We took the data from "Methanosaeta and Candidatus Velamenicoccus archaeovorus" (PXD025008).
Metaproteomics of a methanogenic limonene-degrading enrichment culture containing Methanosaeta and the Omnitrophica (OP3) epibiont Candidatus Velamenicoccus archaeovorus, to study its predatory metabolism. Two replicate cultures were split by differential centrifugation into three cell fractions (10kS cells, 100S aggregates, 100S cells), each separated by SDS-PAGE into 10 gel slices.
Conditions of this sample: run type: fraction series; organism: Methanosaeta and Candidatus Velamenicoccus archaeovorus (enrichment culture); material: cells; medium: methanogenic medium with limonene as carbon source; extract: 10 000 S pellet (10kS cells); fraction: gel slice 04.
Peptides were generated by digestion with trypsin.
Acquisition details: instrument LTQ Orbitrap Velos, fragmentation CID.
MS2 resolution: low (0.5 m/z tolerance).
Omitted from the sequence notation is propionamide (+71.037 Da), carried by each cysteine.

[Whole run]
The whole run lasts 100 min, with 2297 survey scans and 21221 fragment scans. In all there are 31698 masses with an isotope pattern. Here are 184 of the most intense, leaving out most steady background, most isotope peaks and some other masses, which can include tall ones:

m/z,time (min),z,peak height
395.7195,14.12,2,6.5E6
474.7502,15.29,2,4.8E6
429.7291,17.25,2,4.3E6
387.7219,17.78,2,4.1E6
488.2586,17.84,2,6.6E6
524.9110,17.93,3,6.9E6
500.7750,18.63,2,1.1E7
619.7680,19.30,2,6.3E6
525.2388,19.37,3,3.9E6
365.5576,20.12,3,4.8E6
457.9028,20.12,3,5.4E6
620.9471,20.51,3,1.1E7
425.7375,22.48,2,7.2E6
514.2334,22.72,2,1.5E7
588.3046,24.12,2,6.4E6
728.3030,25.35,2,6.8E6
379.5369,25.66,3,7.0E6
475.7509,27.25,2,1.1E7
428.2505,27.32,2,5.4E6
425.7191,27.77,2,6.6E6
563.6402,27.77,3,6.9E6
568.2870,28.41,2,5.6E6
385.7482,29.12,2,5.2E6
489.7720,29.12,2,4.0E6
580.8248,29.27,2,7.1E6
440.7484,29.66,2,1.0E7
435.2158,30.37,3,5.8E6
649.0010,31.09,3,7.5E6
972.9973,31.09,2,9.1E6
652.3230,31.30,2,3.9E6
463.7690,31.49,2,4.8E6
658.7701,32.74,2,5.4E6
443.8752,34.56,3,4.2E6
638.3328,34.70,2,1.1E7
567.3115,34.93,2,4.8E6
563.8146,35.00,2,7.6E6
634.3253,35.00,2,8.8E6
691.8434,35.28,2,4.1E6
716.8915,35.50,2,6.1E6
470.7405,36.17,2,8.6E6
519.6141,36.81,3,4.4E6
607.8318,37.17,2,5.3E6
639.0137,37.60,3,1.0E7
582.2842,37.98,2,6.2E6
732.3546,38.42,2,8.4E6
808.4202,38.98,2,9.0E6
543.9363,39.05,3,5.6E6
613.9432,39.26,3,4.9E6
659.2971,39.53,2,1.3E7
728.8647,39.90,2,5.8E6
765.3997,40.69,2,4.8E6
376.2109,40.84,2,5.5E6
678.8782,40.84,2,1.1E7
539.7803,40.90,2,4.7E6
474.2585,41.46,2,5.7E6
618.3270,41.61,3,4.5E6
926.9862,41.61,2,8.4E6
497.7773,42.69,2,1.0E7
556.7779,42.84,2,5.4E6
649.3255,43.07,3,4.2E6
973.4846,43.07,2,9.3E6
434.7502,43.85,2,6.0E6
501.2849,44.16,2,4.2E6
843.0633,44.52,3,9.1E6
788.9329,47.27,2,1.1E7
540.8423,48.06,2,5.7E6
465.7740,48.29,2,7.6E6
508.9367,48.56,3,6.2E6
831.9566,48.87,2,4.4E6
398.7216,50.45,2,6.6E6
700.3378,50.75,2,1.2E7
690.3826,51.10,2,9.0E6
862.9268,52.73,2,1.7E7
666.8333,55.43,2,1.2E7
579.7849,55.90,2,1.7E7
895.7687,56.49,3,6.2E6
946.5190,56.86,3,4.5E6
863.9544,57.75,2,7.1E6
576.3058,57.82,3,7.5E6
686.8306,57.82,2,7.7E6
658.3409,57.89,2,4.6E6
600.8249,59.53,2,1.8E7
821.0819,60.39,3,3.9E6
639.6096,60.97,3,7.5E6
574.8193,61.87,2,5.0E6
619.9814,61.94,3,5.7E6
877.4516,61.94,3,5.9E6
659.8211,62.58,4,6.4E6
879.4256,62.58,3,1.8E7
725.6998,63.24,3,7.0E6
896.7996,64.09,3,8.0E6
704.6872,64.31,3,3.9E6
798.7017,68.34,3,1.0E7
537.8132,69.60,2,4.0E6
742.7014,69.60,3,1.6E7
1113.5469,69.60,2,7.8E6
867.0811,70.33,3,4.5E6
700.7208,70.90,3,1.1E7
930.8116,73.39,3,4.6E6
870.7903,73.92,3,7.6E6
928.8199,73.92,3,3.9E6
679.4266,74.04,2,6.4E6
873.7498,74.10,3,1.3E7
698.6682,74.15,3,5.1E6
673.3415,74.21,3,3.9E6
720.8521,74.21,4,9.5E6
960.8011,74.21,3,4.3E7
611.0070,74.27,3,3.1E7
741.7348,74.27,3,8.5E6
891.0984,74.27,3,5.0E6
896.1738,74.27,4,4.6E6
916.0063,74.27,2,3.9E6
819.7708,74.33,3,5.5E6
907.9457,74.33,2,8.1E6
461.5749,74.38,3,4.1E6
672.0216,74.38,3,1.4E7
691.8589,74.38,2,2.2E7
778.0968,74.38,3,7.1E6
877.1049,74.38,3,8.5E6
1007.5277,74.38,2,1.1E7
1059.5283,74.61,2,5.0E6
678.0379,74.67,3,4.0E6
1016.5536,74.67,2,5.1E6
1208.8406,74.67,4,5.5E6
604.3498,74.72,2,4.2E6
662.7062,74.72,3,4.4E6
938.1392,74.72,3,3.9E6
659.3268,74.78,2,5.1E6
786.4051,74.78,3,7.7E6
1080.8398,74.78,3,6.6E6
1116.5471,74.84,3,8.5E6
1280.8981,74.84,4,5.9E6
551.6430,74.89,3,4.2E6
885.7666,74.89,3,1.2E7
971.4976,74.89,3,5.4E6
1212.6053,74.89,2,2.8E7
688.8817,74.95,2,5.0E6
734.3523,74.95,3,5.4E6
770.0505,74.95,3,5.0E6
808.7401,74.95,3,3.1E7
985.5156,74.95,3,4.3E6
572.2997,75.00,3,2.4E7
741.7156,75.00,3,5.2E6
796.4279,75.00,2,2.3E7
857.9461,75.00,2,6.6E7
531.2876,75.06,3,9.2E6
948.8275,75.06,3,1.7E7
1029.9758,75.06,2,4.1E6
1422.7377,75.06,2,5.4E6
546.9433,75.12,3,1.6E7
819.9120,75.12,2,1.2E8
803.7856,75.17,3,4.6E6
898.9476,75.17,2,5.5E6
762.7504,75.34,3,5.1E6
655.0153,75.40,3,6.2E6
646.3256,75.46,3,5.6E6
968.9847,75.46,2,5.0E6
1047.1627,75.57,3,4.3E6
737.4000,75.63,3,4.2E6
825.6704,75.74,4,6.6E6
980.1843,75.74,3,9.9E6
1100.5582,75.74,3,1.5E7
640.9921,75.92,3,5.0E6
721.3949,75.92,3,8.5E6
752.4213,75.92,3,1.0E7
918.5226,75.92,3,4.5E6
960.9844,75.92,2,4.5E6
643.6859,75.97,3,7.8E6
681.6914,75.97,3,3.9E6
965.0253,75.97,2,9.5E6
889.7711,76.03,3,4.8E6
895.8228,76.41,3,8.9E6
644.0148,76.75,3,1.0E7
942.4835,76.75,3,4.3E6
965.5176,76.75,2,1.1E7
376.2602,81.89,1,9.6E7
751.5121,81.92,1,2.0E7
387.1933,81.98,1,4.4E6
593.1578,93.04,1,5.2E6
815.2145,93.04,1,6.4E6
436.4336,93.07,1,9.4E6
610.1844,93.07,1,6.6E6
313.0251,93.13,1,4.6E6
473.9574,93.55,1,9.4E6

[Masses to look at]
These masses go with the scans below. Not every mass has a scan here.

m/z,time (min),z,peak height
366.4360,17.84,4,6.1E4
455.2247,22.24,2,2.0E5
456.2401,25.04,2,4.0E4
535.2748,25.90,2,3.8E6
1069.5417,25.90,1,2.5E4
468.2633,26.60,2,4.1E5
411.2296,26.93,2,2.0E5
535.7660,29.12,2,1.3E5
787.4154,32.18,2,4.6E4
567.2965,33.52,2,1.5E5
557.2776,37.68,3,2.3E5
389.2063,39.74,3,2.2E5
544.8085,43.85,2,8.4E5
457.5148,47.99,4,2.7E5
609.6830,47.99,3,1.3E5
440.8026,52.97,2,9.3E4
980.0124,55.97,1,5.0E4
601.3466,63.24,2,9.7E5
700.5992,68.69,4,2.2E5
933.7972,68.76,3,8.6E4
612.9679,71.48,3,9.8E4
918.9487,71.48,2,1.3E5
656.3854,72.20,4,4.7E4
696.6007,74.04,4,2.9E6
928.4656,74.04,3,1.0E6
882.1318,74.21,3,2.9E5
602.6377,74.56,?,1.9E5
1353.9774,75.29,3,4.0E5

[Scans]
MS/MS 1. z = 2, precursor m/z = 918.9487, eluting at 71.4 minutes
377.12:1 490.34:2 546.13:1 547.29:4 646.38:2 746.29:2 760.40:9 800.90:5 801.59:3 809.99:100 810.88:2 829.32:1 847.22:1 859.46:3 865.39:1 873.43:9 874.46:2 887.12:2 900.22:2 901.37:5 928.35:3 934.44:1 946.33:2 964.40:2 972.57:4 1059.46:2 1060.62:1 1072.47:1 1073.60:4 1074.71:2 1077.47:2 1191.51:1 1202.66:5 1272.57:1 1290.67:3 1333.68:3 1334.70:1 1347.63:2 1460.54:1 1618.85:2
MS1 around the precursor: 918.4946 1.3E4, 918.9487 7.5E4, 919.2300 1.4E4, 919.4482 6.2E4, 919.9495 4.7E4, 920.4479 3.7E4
Hits: {"SMPGMMETVLNVGLTEK": 0.99}
Labelled peaks:
490.34: y4
547.29: y5
646.38: y6
746.29: b7-H2O
760.40: y7
800.90: y15-H2O 2+
809.99: y15 2+
865.39: b8
873.43: y8
874.46: y8 iso1
946.33: b9-H2O
964.40: b9
972.57: y9
1059.46: b10-H2O
1060.62: b10-H2O iso1
1073.60: y10
1074.71: y10 iso1
1077.47: b10
1191.51: b11
1202.66: y11
1272.57: b12-H2O
1290.67: b12
1333.68: y12
1334.70: y12 iso1
1347.63: b13

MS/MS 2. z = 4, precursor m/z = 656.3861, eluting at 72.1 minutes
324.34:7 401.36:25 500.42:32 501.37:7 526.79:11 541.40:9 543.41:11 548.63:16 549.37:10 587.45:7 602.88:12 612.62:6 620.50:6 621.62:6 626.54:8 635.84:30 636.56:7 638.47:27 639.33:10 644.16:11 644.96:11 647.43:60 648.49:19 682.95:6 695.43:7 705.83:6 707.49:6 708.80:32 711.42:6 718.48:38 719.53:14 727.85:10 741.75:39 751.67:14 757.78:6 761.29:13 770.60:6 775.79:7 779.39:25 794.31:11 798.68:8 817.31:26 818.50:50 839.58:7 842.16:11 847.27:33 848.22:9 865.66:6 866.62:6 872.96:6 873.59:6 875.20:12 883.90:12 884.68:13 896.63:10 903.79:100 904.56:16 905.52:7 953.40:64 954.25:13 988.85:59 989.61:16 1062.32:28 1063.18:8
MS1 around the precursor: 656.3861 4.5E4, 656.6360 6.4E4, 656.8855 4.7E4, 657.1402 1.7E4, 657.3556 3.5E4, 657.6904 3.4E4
Hits: {"VAEAAVIGKPDEVKGEVIVAFVILR": 0.99}
Labelled peaks:
324.34: y5 2+
401.36: y3
500.42: y4
501.37: y4 iso1
541.40: b6
647.43: y5
648.49: y5 iso1
708.80: b21 3+
711.42: b8
718.48: y6
719.53: y6 iso1
727.85: y20 3+
741.75: b22 3+
751.67: y21 3+
779.39: b23 3+
818.50: y23 3+
839.58: b9
842.16: y24 3+
847.27: b17 2+
903.79: b18 2+
953.40: b19 2+
988.85: b20 2+
1062.32: b21 2+

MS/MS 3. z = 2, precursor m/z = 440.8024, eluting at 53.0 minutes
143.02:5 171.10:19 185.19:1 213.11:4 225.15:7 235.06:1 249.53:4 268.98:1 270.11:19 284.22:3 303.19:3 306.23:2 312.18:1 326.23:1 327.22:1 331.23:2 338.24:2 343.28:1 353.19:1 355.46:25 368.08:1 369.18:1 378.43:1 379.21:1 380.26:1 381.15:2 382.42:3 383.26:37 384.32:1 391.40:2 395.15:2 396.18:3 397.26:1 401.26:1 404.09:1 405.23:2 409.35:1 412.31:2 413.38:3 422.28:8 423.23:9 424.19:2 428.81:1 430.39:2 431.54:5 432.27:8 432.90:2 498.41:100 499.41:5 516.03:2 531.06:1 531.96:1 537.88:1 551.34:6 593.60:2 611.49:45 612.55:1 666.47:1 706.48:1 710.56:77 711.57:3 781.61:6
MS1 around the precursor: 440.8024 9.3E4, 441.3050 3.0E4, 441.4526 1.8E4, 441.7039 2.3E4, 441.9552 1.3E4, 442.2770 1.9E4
Hits: {"VAVLPLLR": 0.99}
Labelled peaks:
171.10: b2
270.11: b3
383.26: b4 or y3-H2O
498.41: y4
499.41: y4 iso1
611.49: y5
612.55: y5 iso1
710.56: y6
711.57: y6 iso1
781.61: y7

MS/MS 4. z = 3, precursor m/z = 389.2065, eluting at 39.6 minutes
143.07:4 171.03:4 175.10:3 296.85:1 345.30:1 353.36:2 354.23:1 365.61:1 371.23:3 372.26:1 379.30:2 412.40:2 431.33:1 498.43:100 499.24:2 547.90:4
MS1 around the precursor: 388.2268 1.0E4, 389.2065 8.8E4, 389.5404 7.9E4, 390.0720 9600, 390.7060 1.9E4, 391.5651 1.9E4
Hits: {"AVGDFELMKR": 0.90}
Labelled peaks:
143.07: a2
171.03: b2
175.10: y1
498.43: y8 2+
547.90: y9 2+

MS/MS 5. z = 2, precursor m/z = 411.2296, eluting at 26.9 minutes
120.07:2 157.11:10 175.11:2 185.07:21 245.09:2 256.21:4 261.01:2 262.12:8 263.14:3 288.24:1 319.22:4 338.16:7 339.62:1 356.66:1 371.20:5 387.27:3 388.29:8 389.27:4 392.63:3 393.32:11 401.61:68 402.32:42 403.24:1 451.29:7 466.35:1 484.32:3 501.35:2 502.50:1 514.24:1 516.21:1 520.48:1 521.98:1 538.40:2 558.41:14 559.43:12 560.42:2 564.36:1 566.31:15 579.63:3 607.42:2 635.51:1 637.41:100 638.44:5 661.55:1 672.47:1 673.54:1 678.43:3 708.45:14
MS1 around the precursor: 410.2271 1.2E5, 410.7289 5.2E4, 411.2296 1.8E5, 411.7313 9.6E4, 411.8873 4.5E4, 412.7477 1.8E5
Hits: {"LAADIYR": 0.99}
Labelled peaks:
157.11: a2 or y1-H2O
185.07: b2
256.21: b3
319.22: y5 2+
338.16: y2
371.20: b4
402.32: prec-H2O 2+
451.29: y3
484.32: b5
566.31: y4
637.41: y5
638.44: y5 iso1
708.45: y6

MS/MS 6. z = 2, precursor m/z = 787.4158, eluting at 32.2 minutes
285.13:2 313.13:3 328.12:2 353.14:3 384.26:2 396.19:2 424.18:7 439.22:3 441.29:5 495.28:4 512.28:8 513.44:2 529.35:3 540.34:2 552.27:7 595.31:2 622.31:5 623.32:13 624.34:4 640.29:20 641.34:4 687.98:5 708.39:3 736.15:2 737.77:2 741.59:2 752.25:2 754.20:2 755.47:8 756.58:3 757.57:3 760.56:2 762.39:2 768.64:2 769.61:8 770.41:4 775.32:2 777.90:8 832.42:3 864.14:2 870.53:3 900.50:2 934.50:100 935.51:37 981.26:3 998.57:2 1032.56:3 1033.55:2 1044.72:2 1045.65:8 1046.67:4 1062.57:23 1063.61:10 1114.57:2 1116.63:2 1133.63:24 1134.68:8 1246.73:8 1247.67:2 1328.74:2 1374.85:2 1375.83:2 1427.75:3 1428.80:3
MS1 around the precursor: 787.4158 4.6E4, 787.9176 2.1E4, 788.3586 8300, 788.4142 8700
Hits: {"AQGALAQPETM[+15.9949]TLVK": 0.99}
Labelled peaks:
328.12: b4
424.18: b5-NH3
441.29: b5
495.28: b6-NH3
512.28: b6
513.44: b6 iso1
622.31: b7-H2O
623.32: b7-NH3
624.34: b7-NH3 iso1
640.29: b7
641.34: b7 iso1
687.98: y13 2+
708.39: y6
934.50: y8
935.51: y8 iso1
1062.57: y9
1063.61: y9 iso1
1114.57: b11
1116.63: y10-NH3
1133.63: y10
1134.68: y10 iso1
1246.73: y11
1247.67: y11 iso1
1328.74: b13
1374.85: y13
1375.83: y13 iso1
1427.75: b14
1428.80: b14 iso1

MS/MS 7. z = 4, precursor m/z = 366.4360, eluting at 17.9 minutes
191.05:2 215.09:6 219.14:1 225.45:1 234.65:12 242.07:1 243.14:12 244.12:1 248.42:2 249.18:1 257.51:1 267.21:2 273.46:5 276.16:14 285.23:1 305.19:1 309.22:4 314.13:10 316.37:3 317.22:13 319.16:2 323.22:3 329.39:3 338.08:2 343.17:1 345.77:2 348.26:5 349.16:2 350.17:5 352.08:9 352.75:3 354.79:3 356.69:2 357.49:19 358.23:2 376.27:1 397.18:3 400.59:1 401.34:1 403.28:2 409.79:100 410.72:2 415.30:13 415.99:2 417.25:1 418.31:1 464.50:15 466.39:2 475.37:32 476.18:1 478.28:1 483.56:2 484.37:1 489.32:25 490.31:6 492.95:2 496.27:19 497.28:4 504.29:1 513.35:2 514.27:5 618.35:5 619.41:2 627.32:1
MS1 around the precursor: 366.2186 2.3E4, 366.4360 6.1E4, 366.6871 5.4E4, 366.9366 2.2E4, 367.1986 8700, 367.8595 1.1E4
Hits: {"EREVMDAEEVKK": 0.75}
Labelled peaks:
352.08: y6 2+
397.18: b3-H2O
409.79: y7 2+
415.30: b3
475.37: y8 2+
496.27: b4-H2O
514.27: b4

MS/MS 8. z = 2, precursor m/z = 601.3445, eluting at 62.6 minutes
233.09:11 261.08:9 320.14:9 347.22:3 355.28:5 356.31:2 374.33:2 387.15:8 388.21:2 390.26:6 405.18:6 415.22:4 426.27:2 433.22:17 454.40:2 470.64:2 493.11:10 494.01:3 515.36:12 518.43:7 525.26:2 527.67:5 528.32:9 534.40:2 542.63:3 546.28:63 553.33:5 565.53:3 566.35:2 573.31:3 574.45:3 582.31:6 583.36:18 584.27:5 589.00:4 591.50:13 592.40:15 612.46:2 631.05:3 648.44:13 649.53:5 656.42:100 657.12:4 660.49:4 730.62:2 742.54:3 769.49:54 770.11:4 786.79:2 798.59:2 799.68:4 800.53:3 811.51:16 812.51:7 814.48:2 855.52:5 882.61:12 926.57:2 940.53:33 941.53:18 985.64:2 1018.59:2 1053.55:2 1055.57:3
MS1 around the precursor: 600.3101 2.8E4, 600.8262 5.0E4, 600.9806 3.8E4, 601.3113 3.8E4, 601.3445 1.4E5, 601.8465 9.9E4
Hits: {"GDFLLPVIAEK": 0.99}
Labelled peaks:
320.14: b3
347.22: y3
405.18: a4
415.22: b4-H2O
433.22: b4
515.36: y9 2+
528.32: b5-H2O
546.28: b5
592.40: prec-H2O 2+
656.42: y6
742.54: b7
769.49: y7
855.52: b8
882.61: y8
926.57: b9
1055.57: b10

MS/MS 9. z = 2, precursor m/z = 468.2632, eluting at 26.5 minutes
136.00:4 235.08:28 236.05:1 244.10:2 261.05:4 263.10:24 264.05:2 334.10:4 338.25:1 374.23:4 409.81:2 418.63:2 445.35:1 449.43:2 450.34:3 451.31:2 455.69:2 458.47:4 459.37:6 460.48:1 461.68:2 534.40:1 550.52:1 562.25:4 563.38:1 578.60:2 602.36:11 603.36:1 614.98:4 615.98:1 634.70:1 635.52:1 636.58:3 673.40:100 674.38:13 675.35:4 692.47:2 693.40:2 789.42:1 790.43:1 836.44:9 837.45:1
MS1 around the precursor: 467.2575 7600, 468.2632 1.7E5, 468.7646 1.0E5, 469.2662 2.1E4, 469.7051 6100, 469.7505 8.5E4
Hits: {"VYAEVLNK": 0.99}
Labelled peaks:
136.00: immonium Y
235.08: a2
261.05: y2
263.10: b2
334.10: b3
374.23: y3
459.37: prec-H2O 2+
562.25: b5
563.38: b5 iso1
602.36: y5
603.36: y5 iso1
673.40: y6
674.38: y6 iso1
675.35: b6
836.44: y7
837.45: y7 iso1

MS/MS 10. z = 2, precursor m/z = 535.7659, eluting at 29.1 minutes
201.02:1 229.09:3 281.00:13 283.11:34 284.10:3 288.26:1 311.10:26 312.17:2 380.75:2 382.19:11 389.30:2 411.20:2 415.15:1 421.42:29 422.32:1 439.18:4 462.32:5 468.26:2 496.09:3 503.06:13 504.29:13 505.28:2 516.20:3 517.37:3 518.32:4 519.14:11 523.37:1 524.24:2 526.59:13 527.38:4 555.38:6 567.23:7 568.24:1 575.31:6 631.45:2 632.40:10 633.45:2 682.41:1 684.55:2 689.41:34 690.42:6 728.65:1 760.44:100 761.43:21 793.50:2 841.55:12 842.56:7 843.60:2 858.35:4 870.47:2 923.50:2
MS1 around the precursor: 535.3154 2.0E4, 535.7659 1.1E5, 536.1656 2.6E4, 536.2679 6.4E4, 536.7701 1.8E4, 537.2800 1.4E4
Hits: {"FYAGGAN[+0.9840]TIR": 0.98}
Labelled peaks:
283.11: a2
288.26: y2
311.10: b2
380.75: y8 2+
382.19: b3
389.30: y3
439.18: b4
462.32: y9 2+
496.09: b5
504.29: y4
505.28: y4 iso1
526.59: prec-H2O 2+
567.23: b6
568.24: b6 iso1
575.31: y5
632.40: y6
633.45: y6 iso1
689.41: y7
690.42: y7 iso1
760.44: y8
761.43: y8 iso1
923.50: y9

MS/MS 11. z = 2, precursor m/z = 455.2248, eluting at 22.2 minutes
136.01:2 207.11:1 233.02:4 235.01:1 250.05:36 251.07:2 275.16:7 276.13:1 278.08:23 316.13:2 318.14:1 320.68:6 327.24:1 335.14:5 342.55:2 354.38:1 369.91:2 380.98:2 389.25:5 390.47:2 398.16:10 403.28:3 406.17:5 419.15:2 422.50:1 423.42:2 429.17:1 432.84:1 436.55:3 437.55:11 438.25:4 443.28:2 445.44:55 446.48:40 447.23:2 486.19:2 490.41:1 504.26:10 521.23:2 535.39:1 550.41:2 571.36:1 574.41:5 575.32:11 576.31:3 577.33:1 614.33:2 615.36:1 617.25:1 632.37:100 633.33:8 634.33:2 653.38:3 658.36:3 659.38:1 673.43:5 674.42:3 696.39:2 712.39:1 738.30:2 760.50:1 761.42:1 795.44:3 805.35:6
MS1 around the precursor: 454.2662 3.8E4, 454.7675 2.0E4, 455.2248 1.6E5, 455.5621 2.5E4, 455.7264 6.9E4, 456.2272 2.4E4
Hits: {"NYGADTLR": 0.98}
Labelled peaks:
250.05: a2
278.08: b2
335.14: b3
389.25: y3
398.16: y7 2+
406.17: b4
504.26: y4
575.32: y5
576.31: y5 iso1
632.37: y6
633.33: y6 iso1
795.44: y7

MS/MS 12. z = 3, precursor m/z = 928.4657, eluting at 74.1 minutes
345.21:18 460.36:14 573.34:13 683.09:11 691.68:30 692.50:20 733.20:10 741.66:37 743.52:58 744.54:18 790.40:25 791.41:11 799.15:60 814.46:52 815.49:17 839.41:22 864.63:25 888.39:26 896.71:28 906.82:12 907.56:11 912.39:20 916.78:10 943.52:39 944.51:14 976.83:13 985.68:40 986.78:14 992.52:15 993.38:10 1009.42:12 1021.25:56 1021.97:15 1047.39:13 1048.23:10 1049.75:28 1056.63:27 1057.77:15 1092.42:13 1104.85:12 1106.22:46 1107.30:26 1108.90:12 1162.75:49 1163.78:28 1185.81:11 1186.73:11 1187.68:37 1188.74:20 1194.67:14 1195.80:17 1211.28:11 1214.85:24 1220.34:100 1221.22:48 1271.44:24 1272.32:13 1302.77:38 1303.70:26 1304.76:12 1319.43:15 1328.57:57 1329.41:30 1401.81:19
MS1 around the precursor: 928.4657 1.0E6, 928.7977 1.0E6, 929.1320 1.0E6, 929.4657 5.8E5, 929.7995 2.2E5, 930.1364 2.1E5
Hits: {"KNIGYDVSDDKFVDMLEAGIIDPTK": 0.99}
Labelled peaks:
345.21: y3
460.36: y4
573.34: y5
683.09: b12-H2O 2+
741.66: b13 2+
743.52: y7
744.54: y7 iso1
790.40: b7
791.41: b7 iso1
799.15: b14 2+
814.46: y8
815.49: y8 iso1
864.63: b15 2+
896.71: y16 2+
943.52: y9
944.51: y9 iso1
985.68: b17 2+
992.52: b9
993.38: b9 iso1
1021.25: b18 2+
1047.39: y19 2+
1049.75: b19 2+
1056.63: y10
1057.77: y10 iso1
1104.85: y20 2+
1106.22: b20 2+
1162.75: b21 2+
1187.68: y11
1188.74: y11 iso1
1211.28: b22-H2O 2+
1214.85: y22 2+
1220.34: b22 2+
1271.44: y23 2+
1302.77: y12
1303.70: y12 iso1
1319.43: b24 2+ or y24-H2O 2+
1328.57: y24 2+
1401.81: y13

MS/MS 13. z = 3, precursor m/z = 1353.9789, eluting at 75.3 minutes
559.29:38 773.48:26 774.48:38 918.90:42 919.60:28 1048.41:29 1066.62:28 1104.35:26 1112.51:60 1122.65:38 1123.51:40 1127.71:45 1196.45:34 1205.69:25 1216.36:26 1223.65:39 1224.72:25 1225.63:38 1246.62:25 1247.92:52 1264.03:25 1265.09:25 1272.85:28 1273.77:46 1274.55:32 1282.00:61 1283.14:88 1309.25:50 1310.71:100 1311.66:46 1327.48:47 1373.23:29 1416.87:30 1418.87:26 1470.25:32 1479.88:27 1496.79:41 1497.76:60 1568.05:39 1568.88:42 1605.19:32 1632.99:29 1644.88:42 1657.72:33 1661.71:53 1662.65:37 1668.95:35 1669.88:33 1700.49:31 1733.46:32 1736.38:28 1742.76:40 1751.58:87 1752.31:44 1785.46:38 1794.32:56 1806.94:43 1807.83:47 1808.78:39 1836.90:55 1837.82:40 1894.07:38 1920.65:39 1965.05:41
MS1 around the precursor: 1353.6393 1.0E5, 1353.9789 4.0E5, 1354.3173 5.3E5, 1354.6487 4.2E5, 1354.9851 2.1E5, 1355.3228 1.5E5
Hits: {"FNVLDFDTFQHLSELSAEEPATAWSTGYELTSPVTR with an M+1 precursor": 0.50, "FNVLDFDTFQ[+0.9840]HLSELSAEEPATAWSTGYELTSPVTR": 0.15}
The extra dalton could be deamidation or an isotope peak.
Labelled peaks, assuming the first:
559.29: y5
773.48: y7
1048.41: y19 2+
1112.51: b19 2+
1122.65: y10
1196.45: b21 2+
1205.69: y11-H2O
1223.65: y11
1224.72: y11 iso1
1246.62: b22 2+
1282.00: b23 2+
1310.71: y12
1311.66: y12 iso1
1416.87: y26 2+
1418.87: b25 2+
1496.79: y13
1497.76: b27 2+
1605.19: y29 2+
1668.95: y15
1669.88: y15 iso1
1700.49: b30 2+
1794.32: b32 2+
1806.94: b15
1807.83: b15 iso1
1836.90: y17
1837.82: y17 iso1
1894.07: b16
1965.05: b17

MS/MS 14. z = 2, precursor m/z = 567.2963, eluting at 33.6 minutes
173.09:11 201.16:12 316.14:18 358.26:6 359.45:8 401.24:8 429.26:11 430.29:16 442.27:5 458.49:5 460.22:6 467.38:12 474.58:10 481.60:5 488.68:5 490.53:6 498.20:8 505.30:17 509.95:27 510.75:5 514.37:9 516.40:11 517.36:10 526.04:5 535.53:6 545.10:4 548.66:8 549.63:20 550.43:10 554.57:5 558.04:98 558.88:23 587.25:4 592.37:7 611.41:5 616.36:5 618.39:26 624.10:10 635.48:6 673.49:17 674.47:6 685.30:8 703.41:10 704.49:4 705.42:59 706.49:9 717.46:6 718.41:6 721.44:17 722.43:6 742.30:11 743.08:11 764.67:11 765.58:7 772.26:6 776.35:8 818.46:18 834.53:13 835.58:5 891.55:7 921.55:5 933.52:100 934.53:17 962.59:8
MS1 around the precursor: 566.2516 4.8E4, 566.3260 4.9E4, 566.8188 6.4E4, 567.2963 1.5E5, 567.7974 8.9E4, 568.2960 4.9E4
Hits: {"TVDLSLM[+15.9949]NPK": 0.99}
Labelled peaks:
173.09: a2
201.16: b2
316.14: b3
358.26: y3
401.24: a4
429.26: b4
467.38: y8 2+
505.30: y4
516.40: b5
558.04: prec-H2O 2+
611.41: b6-H2O
618.39: y5
705.42: y6
706.49: y6 iso1
776.35: b7
818.46: y7
933.52: y8
934.53: y8 iso1

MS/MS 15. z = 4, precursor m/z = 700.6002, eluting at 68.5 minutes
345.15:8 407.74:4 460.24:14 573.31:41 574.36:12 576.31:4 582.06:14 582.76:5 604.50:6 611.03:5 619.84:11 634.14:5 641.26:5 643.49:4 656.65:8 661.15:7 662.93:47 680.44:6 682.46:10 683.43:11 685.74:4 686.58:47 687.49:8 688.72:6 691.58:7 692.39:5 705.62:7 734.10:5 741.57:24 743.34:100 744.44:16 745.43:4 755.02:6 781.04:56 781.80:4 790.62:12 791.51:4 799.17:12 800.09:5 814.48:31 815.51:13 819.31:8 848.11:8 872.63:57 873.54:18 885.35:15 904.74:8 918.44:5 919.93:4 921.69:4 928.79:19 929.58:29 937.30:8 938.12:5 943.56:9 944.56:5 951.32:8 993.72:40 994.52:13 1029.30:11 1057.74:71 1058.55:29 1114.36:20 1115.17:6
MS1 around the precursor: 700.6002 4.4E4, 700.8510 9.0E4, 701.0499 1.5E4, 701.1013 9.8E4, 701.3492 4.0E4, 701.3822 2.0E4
Against scan 12, this peptide measures about 16.00 Da heavier. Recurring here: that scan's b13 2+, b14 2+, y3, y4, y5, y7, y8 and y9. Shifted by that mass, divided by the ion's charge: that scan's b15 2+ to 872.63, b17 2+ to 993.72, b18 2+ to 1029.30, b19 2+ to 1057.74, b20 2+ to 1114.36.
Hits: {"KNIGYDVSDDKFVDM[+15.9949]LEAGIIDPTK": 0.99}
Labelled peaks:
345.15: y3
460.24: y4
573.31: y5
574.36: y5 iso1
576.31: b5
582.06: b15 3+
619.84: b16 3+
662.93: b17 3+
686.58: y6 or b18 3+
741.57: b13 2+
743.34: y7
744.44: y7 iso1
781.04: b21 3+
799.17: b14 2+
814.48: y8
815.51: y8 iso1
819.31: b22 3+
872.63: b15 2+
885.35: b24 3+ or y24-H2O 3+
904.74: y16 2+
928.79: b16 2+
943.56: y9
944.56: y9 iso1
993.72: b17 2+
1029.30: b18 2+
1057.74: b19 2+
1114.36: b20 2+

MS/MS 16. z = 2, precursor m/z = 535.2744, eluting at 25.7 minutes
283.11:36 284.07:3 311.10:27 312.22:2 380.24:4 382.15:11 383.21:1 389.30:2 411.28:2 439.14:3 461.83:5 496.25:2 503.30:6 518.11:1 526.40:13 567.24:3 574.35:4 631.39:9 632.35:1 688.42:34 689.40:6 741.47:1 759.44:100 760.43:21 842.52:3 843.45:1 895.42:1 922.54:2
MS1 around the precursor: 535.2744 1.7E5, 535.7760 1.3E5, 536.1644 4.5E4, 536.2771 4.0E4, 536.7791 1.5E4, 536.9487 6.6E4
Against scan 10, this peptide measures about 0.98 Da lighter. The peaks in common include that scan's b2, b3, b4, b5, b6, y3 and y9 2+.
Hits: {"FYAGGANTIR": 0.99}
Labelled peaks:
283.11: a2
311.10: b2
380.24: y8 2+
382.15: b3
383.21: b3 iso1
389.30: y3
439.14: b4
461.83: y9 2+
496.25: b5
503.30: y4
526.40: prec-H2O 2+
567.24: b6
574.35: y5
631.39: y6
632.35: y6 iso1
688.42: y7
689.40: y7 iso1
741.47: y8-H2O
759.44: y8
760.43: y8 iso1
895.42: b9

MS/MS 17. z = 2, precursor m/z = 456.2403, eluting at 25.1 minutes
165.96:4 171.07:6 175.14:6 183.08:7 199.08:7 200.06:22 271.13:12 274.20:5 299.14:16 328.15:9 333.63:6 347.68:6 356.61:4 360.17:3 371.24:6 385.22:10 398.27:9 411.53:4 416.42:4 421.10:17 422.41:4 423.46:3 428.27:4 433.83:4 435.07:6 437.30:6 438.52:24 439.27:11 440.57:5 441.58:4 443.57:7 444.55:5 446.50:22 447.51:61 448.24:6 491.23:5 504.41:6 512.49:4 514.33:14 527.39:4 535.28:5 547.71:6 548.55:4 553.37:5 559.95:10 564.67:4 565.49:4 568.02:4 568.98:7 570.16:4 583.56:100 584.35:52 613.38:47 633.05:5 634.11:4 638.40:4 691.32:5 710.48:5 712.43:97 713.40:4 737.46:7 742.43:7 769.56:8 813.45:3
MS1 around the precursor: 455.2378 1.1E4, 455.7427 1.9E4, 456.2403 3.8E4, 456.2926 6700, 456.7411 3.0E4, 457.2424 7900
Hits: {"AQQYFVR": 0.98}
Labelled peaks:
175.14: y1
183.08: b2-NH3
200.06: b2
274.20: y2
328.15: b3
421.10: y3 or y6 2+
447.51: prec-H2O 2+
491.23: b4
584.35: y4
638.40: b5
712.43: y5
713.40: y5 iso1
737.46: b6

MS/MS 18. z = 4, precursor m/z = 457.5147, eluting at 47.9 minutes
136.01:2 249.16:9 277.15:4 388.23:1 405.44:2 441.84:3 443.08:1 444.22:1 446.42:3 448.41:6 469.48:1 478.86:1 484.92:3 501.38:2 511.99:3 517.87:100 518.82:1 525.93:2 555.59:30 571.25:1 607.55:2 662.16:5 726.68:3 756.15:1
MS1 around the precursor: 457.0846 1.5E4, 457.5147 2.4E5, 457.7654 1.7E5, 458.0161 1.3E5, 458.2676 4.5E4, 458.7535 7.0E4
Hits: {"YLVESLKNEHLLAVAK": 0.99}
Labelled peaks:
249.16: a2
277.15: b2
441.84: y12 3+
484.92: y13 3+
517.87: y14 3+
555.59: y15 3+
662.16: y12 2+
726.68: y13 2+

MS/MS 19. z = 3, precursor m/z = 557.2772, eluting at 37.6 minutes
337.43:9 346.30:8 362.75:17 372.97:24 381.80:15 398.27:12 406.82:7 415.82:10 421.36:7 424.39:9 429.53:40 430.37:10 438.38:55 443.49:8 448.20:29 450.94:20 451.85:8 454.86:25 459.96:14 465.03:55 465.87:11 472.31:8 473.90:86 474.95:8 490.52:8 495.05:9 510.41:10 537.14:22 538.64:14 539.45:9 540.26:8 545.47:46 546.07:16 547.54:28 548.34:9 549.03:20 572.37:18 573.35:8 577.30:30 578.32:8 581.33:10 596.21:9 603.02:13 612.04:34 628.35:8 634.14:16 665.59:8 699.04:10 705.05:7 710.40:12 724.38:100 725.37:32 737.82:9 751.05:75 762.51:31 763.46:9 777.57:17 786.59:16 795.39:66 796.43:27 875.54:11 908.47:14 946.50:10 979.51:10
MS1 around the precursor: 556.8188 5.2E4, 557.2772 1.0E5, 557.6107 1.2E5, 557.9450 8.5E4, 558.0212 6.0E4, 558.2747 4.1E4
Hits: {"PADTPVTLLAQDEDGK": 0.90}
Labelled peaks:
346.30: y6 2+
381.80: y7 2+
398.27: b8 2+
438.38: y8 2+
448.20: y4
454.86: b9 2+
490.52: b10 2+
495.05: y9 2+
545.47: y10 2+
581.33: b6
612.04: b12 2+
762.51: b15 2+ or y7
795.39: b8
796.43: b8 iso1
875.54: y8
908.47: b9
979.51: b10

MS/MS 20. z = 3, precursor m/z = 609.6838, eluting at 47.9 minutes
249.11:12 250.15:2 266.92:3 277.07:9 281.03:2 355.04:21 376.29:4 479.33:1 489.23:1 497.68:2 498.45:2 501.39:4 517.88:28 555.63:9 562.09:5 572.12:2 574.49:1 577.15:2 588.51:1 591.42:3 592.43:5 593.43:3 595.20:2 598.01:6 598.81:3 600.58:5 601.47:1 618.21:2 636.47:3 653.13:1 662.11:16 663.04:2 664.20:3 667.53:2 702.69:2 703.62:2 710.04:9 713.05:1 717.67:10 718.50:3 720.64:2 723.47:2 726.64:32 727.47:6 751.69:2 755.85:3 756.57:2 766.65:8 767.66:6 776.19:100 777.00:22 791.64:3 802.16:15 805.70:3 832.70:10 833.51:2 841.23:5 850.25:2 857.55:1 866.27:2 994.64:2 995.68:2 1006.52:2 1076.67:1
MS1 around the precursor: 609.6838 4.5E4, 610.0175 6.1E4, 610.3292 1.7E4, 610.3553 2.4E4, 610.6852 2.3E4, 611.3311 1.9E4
Same neutral mass as scan 18, in a different charge state and at about the same time. Shared peaks include scan 18's b2, y12 2+, y13 2+, y14 3+ and y15 3+.
Hits: {"YLVESLKNEHLLAVAK": 0.99}
Labelled peaks:
249.11: a2
277.07: b2
376.29: b3
501.39: y5
517.88: y14 3+
555.63: y15 3+
562.09: y10 2+
592.43: b5
662.11: y12 2+
664.20: b11 2+
717.67: y13-H2O 2+
726.64: y13 2+
751.69: y7
776.19: y14 2+
832.70: y15 2+
841.23: b15 2+
994.64: y9
995.68: y9 iso1

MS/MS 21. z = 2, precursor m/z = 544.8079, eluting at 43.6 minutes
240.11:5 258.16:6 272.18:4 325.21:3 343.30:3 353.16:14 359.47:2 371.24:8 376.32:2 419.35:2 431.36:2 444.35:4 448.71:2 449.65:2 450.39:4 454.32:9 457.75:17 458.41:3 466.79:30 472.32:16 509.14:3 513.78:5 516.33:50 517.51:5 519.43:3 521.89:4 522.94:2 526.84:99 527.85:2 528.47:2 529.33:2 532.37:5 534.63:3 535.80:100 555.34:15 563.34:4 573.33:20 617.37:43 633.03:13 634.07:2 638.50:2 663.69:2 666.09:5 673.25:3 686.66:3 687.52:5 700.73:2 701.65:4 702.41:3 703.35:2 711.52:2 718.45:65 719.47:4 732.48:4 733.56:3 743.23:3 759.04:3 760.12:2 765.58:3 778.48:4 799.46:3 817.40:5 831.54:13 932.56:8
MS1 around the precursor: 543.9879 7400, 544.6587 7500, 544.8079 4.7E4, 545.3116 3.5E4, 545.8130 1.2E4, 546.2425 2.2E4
Hits: {"GVTLTTPFPR": 0.99}
Labelled peaks:
240.11: b3-H2O
258.16: b3
272.18: y2
343.30: a4
353.16: b4-H2O
371.24: b4
419.35: y3
444.35: a5
454.32: b5-H2O
457.75: y8-H2O 2+
466.79: y8 2+
472.32: b5
516.33: y4
517.51: y4 iso1
535.80: prec-H2O 2+
555.34: b6-H2O
573.33: b6
617.37: y5
718.45: y6
719.47: y6 iso1
799.46: b8-H2O
817.40: b8
831.54: y7
932.56: y8

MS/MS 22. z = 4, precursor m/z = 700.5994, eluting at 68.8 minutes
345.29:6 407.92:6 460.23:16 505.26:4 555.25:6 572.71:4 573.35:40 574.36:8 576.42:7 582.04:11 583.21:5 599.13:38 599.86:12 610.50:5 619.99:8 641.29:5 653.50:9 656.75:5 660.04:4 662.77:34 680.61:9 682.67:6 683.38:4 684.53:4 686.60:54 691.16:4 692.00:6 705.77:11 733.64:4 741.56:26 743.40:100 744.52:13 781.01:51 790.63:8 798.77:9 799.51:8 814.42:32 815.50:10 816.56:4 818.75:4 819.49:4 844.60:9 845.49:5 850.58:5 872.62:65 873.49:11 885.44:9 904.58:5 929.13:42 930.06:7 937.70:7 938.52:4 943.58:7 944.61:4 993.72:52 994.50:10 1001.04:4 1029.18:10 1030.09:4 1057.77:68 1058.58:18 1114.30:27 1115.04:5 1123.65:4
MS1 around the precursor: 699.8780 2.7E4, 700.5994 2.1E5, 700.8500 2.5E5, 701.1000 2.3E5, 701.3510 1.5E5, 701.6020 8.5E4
The same precursor as scan 15 and at about the same time. Recurring here: scan 15's b21 3+, y3, y4, y5, y7, y8, y9 and y16 2+.
Hits: {"KNIGYDVSDDKFVDM[+15.9949]LEAGIIDPTK": 0.99}
Labelled peaks:
345.29: y3
460.23: y4
573.35: y5
574.36: y5 iso1
576.42: b5
582.04: b15 3+
660.04: y12 2+
662.77: b17 3+
692.00: b12 2+
741.56: b13 2+
743.40: y7
744.52: y7 iso1
781.01: b21 3+
798.77: b14 2+
814.42: y8
815.50: y8 iso1
872.62: b15 2+
904.58: y16 2+
929.13: b16 2+
943.58: y9
944.61: y9 iso1
993.72: b17 2+
1029.18: b18 2+
1057.77: b19 2+
1114.30: b20 2+

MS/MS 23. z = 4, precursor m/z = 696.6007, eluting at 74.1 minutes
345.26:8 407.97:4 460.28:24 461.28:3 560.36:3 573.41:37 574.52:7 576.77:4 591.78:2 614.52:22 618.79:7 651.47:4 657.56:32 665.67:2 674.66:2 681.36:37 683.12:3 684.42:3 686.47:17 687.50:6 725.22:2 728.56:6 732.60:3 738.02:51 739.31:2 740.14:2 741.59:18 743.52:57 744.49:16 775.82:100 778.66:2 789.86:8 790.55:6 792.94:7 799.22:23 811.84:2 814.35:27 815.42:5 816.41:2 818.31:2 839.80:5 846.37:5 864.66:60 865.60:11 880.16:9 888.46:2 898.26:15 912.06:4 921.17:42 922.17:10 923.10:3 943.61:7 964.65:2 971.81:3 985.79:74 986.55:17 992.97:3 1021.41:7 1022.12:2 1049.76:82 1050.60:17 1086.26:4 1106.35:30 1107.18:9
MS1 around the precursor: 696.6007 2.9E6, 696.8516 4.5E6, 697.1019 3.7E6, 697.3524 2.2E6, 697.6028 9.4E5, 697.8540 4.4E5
Same neutral mass as scan 12, in a different charge state and at about the same time. The peaks in common include that scan's b17 2+, b19 2+, b20 2+, y3, y4, y5, y7 and y9.
Hits: {"KNIGYDVSDDKFVDMLEAGIIDPTK": 0.99}
Labelled peaks:
345.26: y3
460.28: y4
461.28: y4 iso1
573.41: y5
574.52: y5 iso1
614.52: b16 3+
657.56: b17 3+
681.36: b18 3+
686.47: y6
687.50: y6 iso1
738.02: b20 3+
741.59: b13 2+
743.52: y7
744.49: y7 iso1
775.82: b21 3+
789.86: b14-H2O 2+
799.22: b14 2+
864.66: b15 2+
921.17: b16 2+
943.61: y9
985.79: b17 2+
1049.76: b19 2+
1106.35: b20 2+

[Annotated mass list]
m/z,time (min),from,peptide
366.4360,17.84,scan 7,EREVMDAEEVKK (uncertain)
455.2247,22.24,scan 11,NYGADTLR
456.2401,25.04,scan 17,AQQYFVR
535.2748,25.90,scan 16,FYAGGANTIR
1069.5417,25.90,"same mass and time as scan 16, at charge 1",FYAGGANTIR
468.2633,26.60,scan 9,VYAEVLNK
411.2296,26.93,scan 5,LAADIYR
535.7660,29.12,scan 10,FYAGGAN[+0.9840]TIR
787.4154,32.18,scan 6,AQGALAQPETM[+15.9949]TLVK
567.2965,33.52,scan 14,TVDLSLM[+15.9949]NPK
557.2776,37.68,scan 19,PADTPVTLLAQDEDGK
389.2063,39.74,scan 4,AVGDFELMKR
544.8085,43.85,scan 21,GVTLTTPFPR
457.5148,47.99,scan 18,YLVESLKNEHLLAVAK
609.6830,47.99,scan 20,YLVESLKNEHLLAVAK
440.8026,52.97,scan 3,VAVLPLLR
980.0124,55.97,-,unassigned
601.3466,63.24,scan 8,GDFLLPVIAEK
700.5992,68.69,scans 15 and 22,KNIGYDVSDDKFVDM[+15.9949]LEAGIIDPTK
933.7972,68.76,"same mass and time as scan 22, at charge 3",KNIGYDVSDDKFVDM[+15.9949]LEAGIIDPTK
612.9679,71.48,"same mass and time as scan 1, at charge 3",SMPGMMETVLNVGLTEK
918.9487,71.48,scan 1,SMPGMMETVLNVGLTEK
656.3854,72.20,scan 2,VAEAAVIGKPDEVKGEVIVAFVILR
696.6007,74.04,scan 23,KNIGYDVSDDKFVDMLEAGIIDPTK
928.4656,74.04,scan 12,KNIGYDVSDDKFVDMLEAGIIDPTK
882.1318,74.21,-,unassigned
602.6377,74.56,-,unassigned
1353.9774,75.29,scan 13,FNVLDFDTFQHLSELSAEEPATAWSTGYELTSPVTR with an M+1 precursor (only a guess)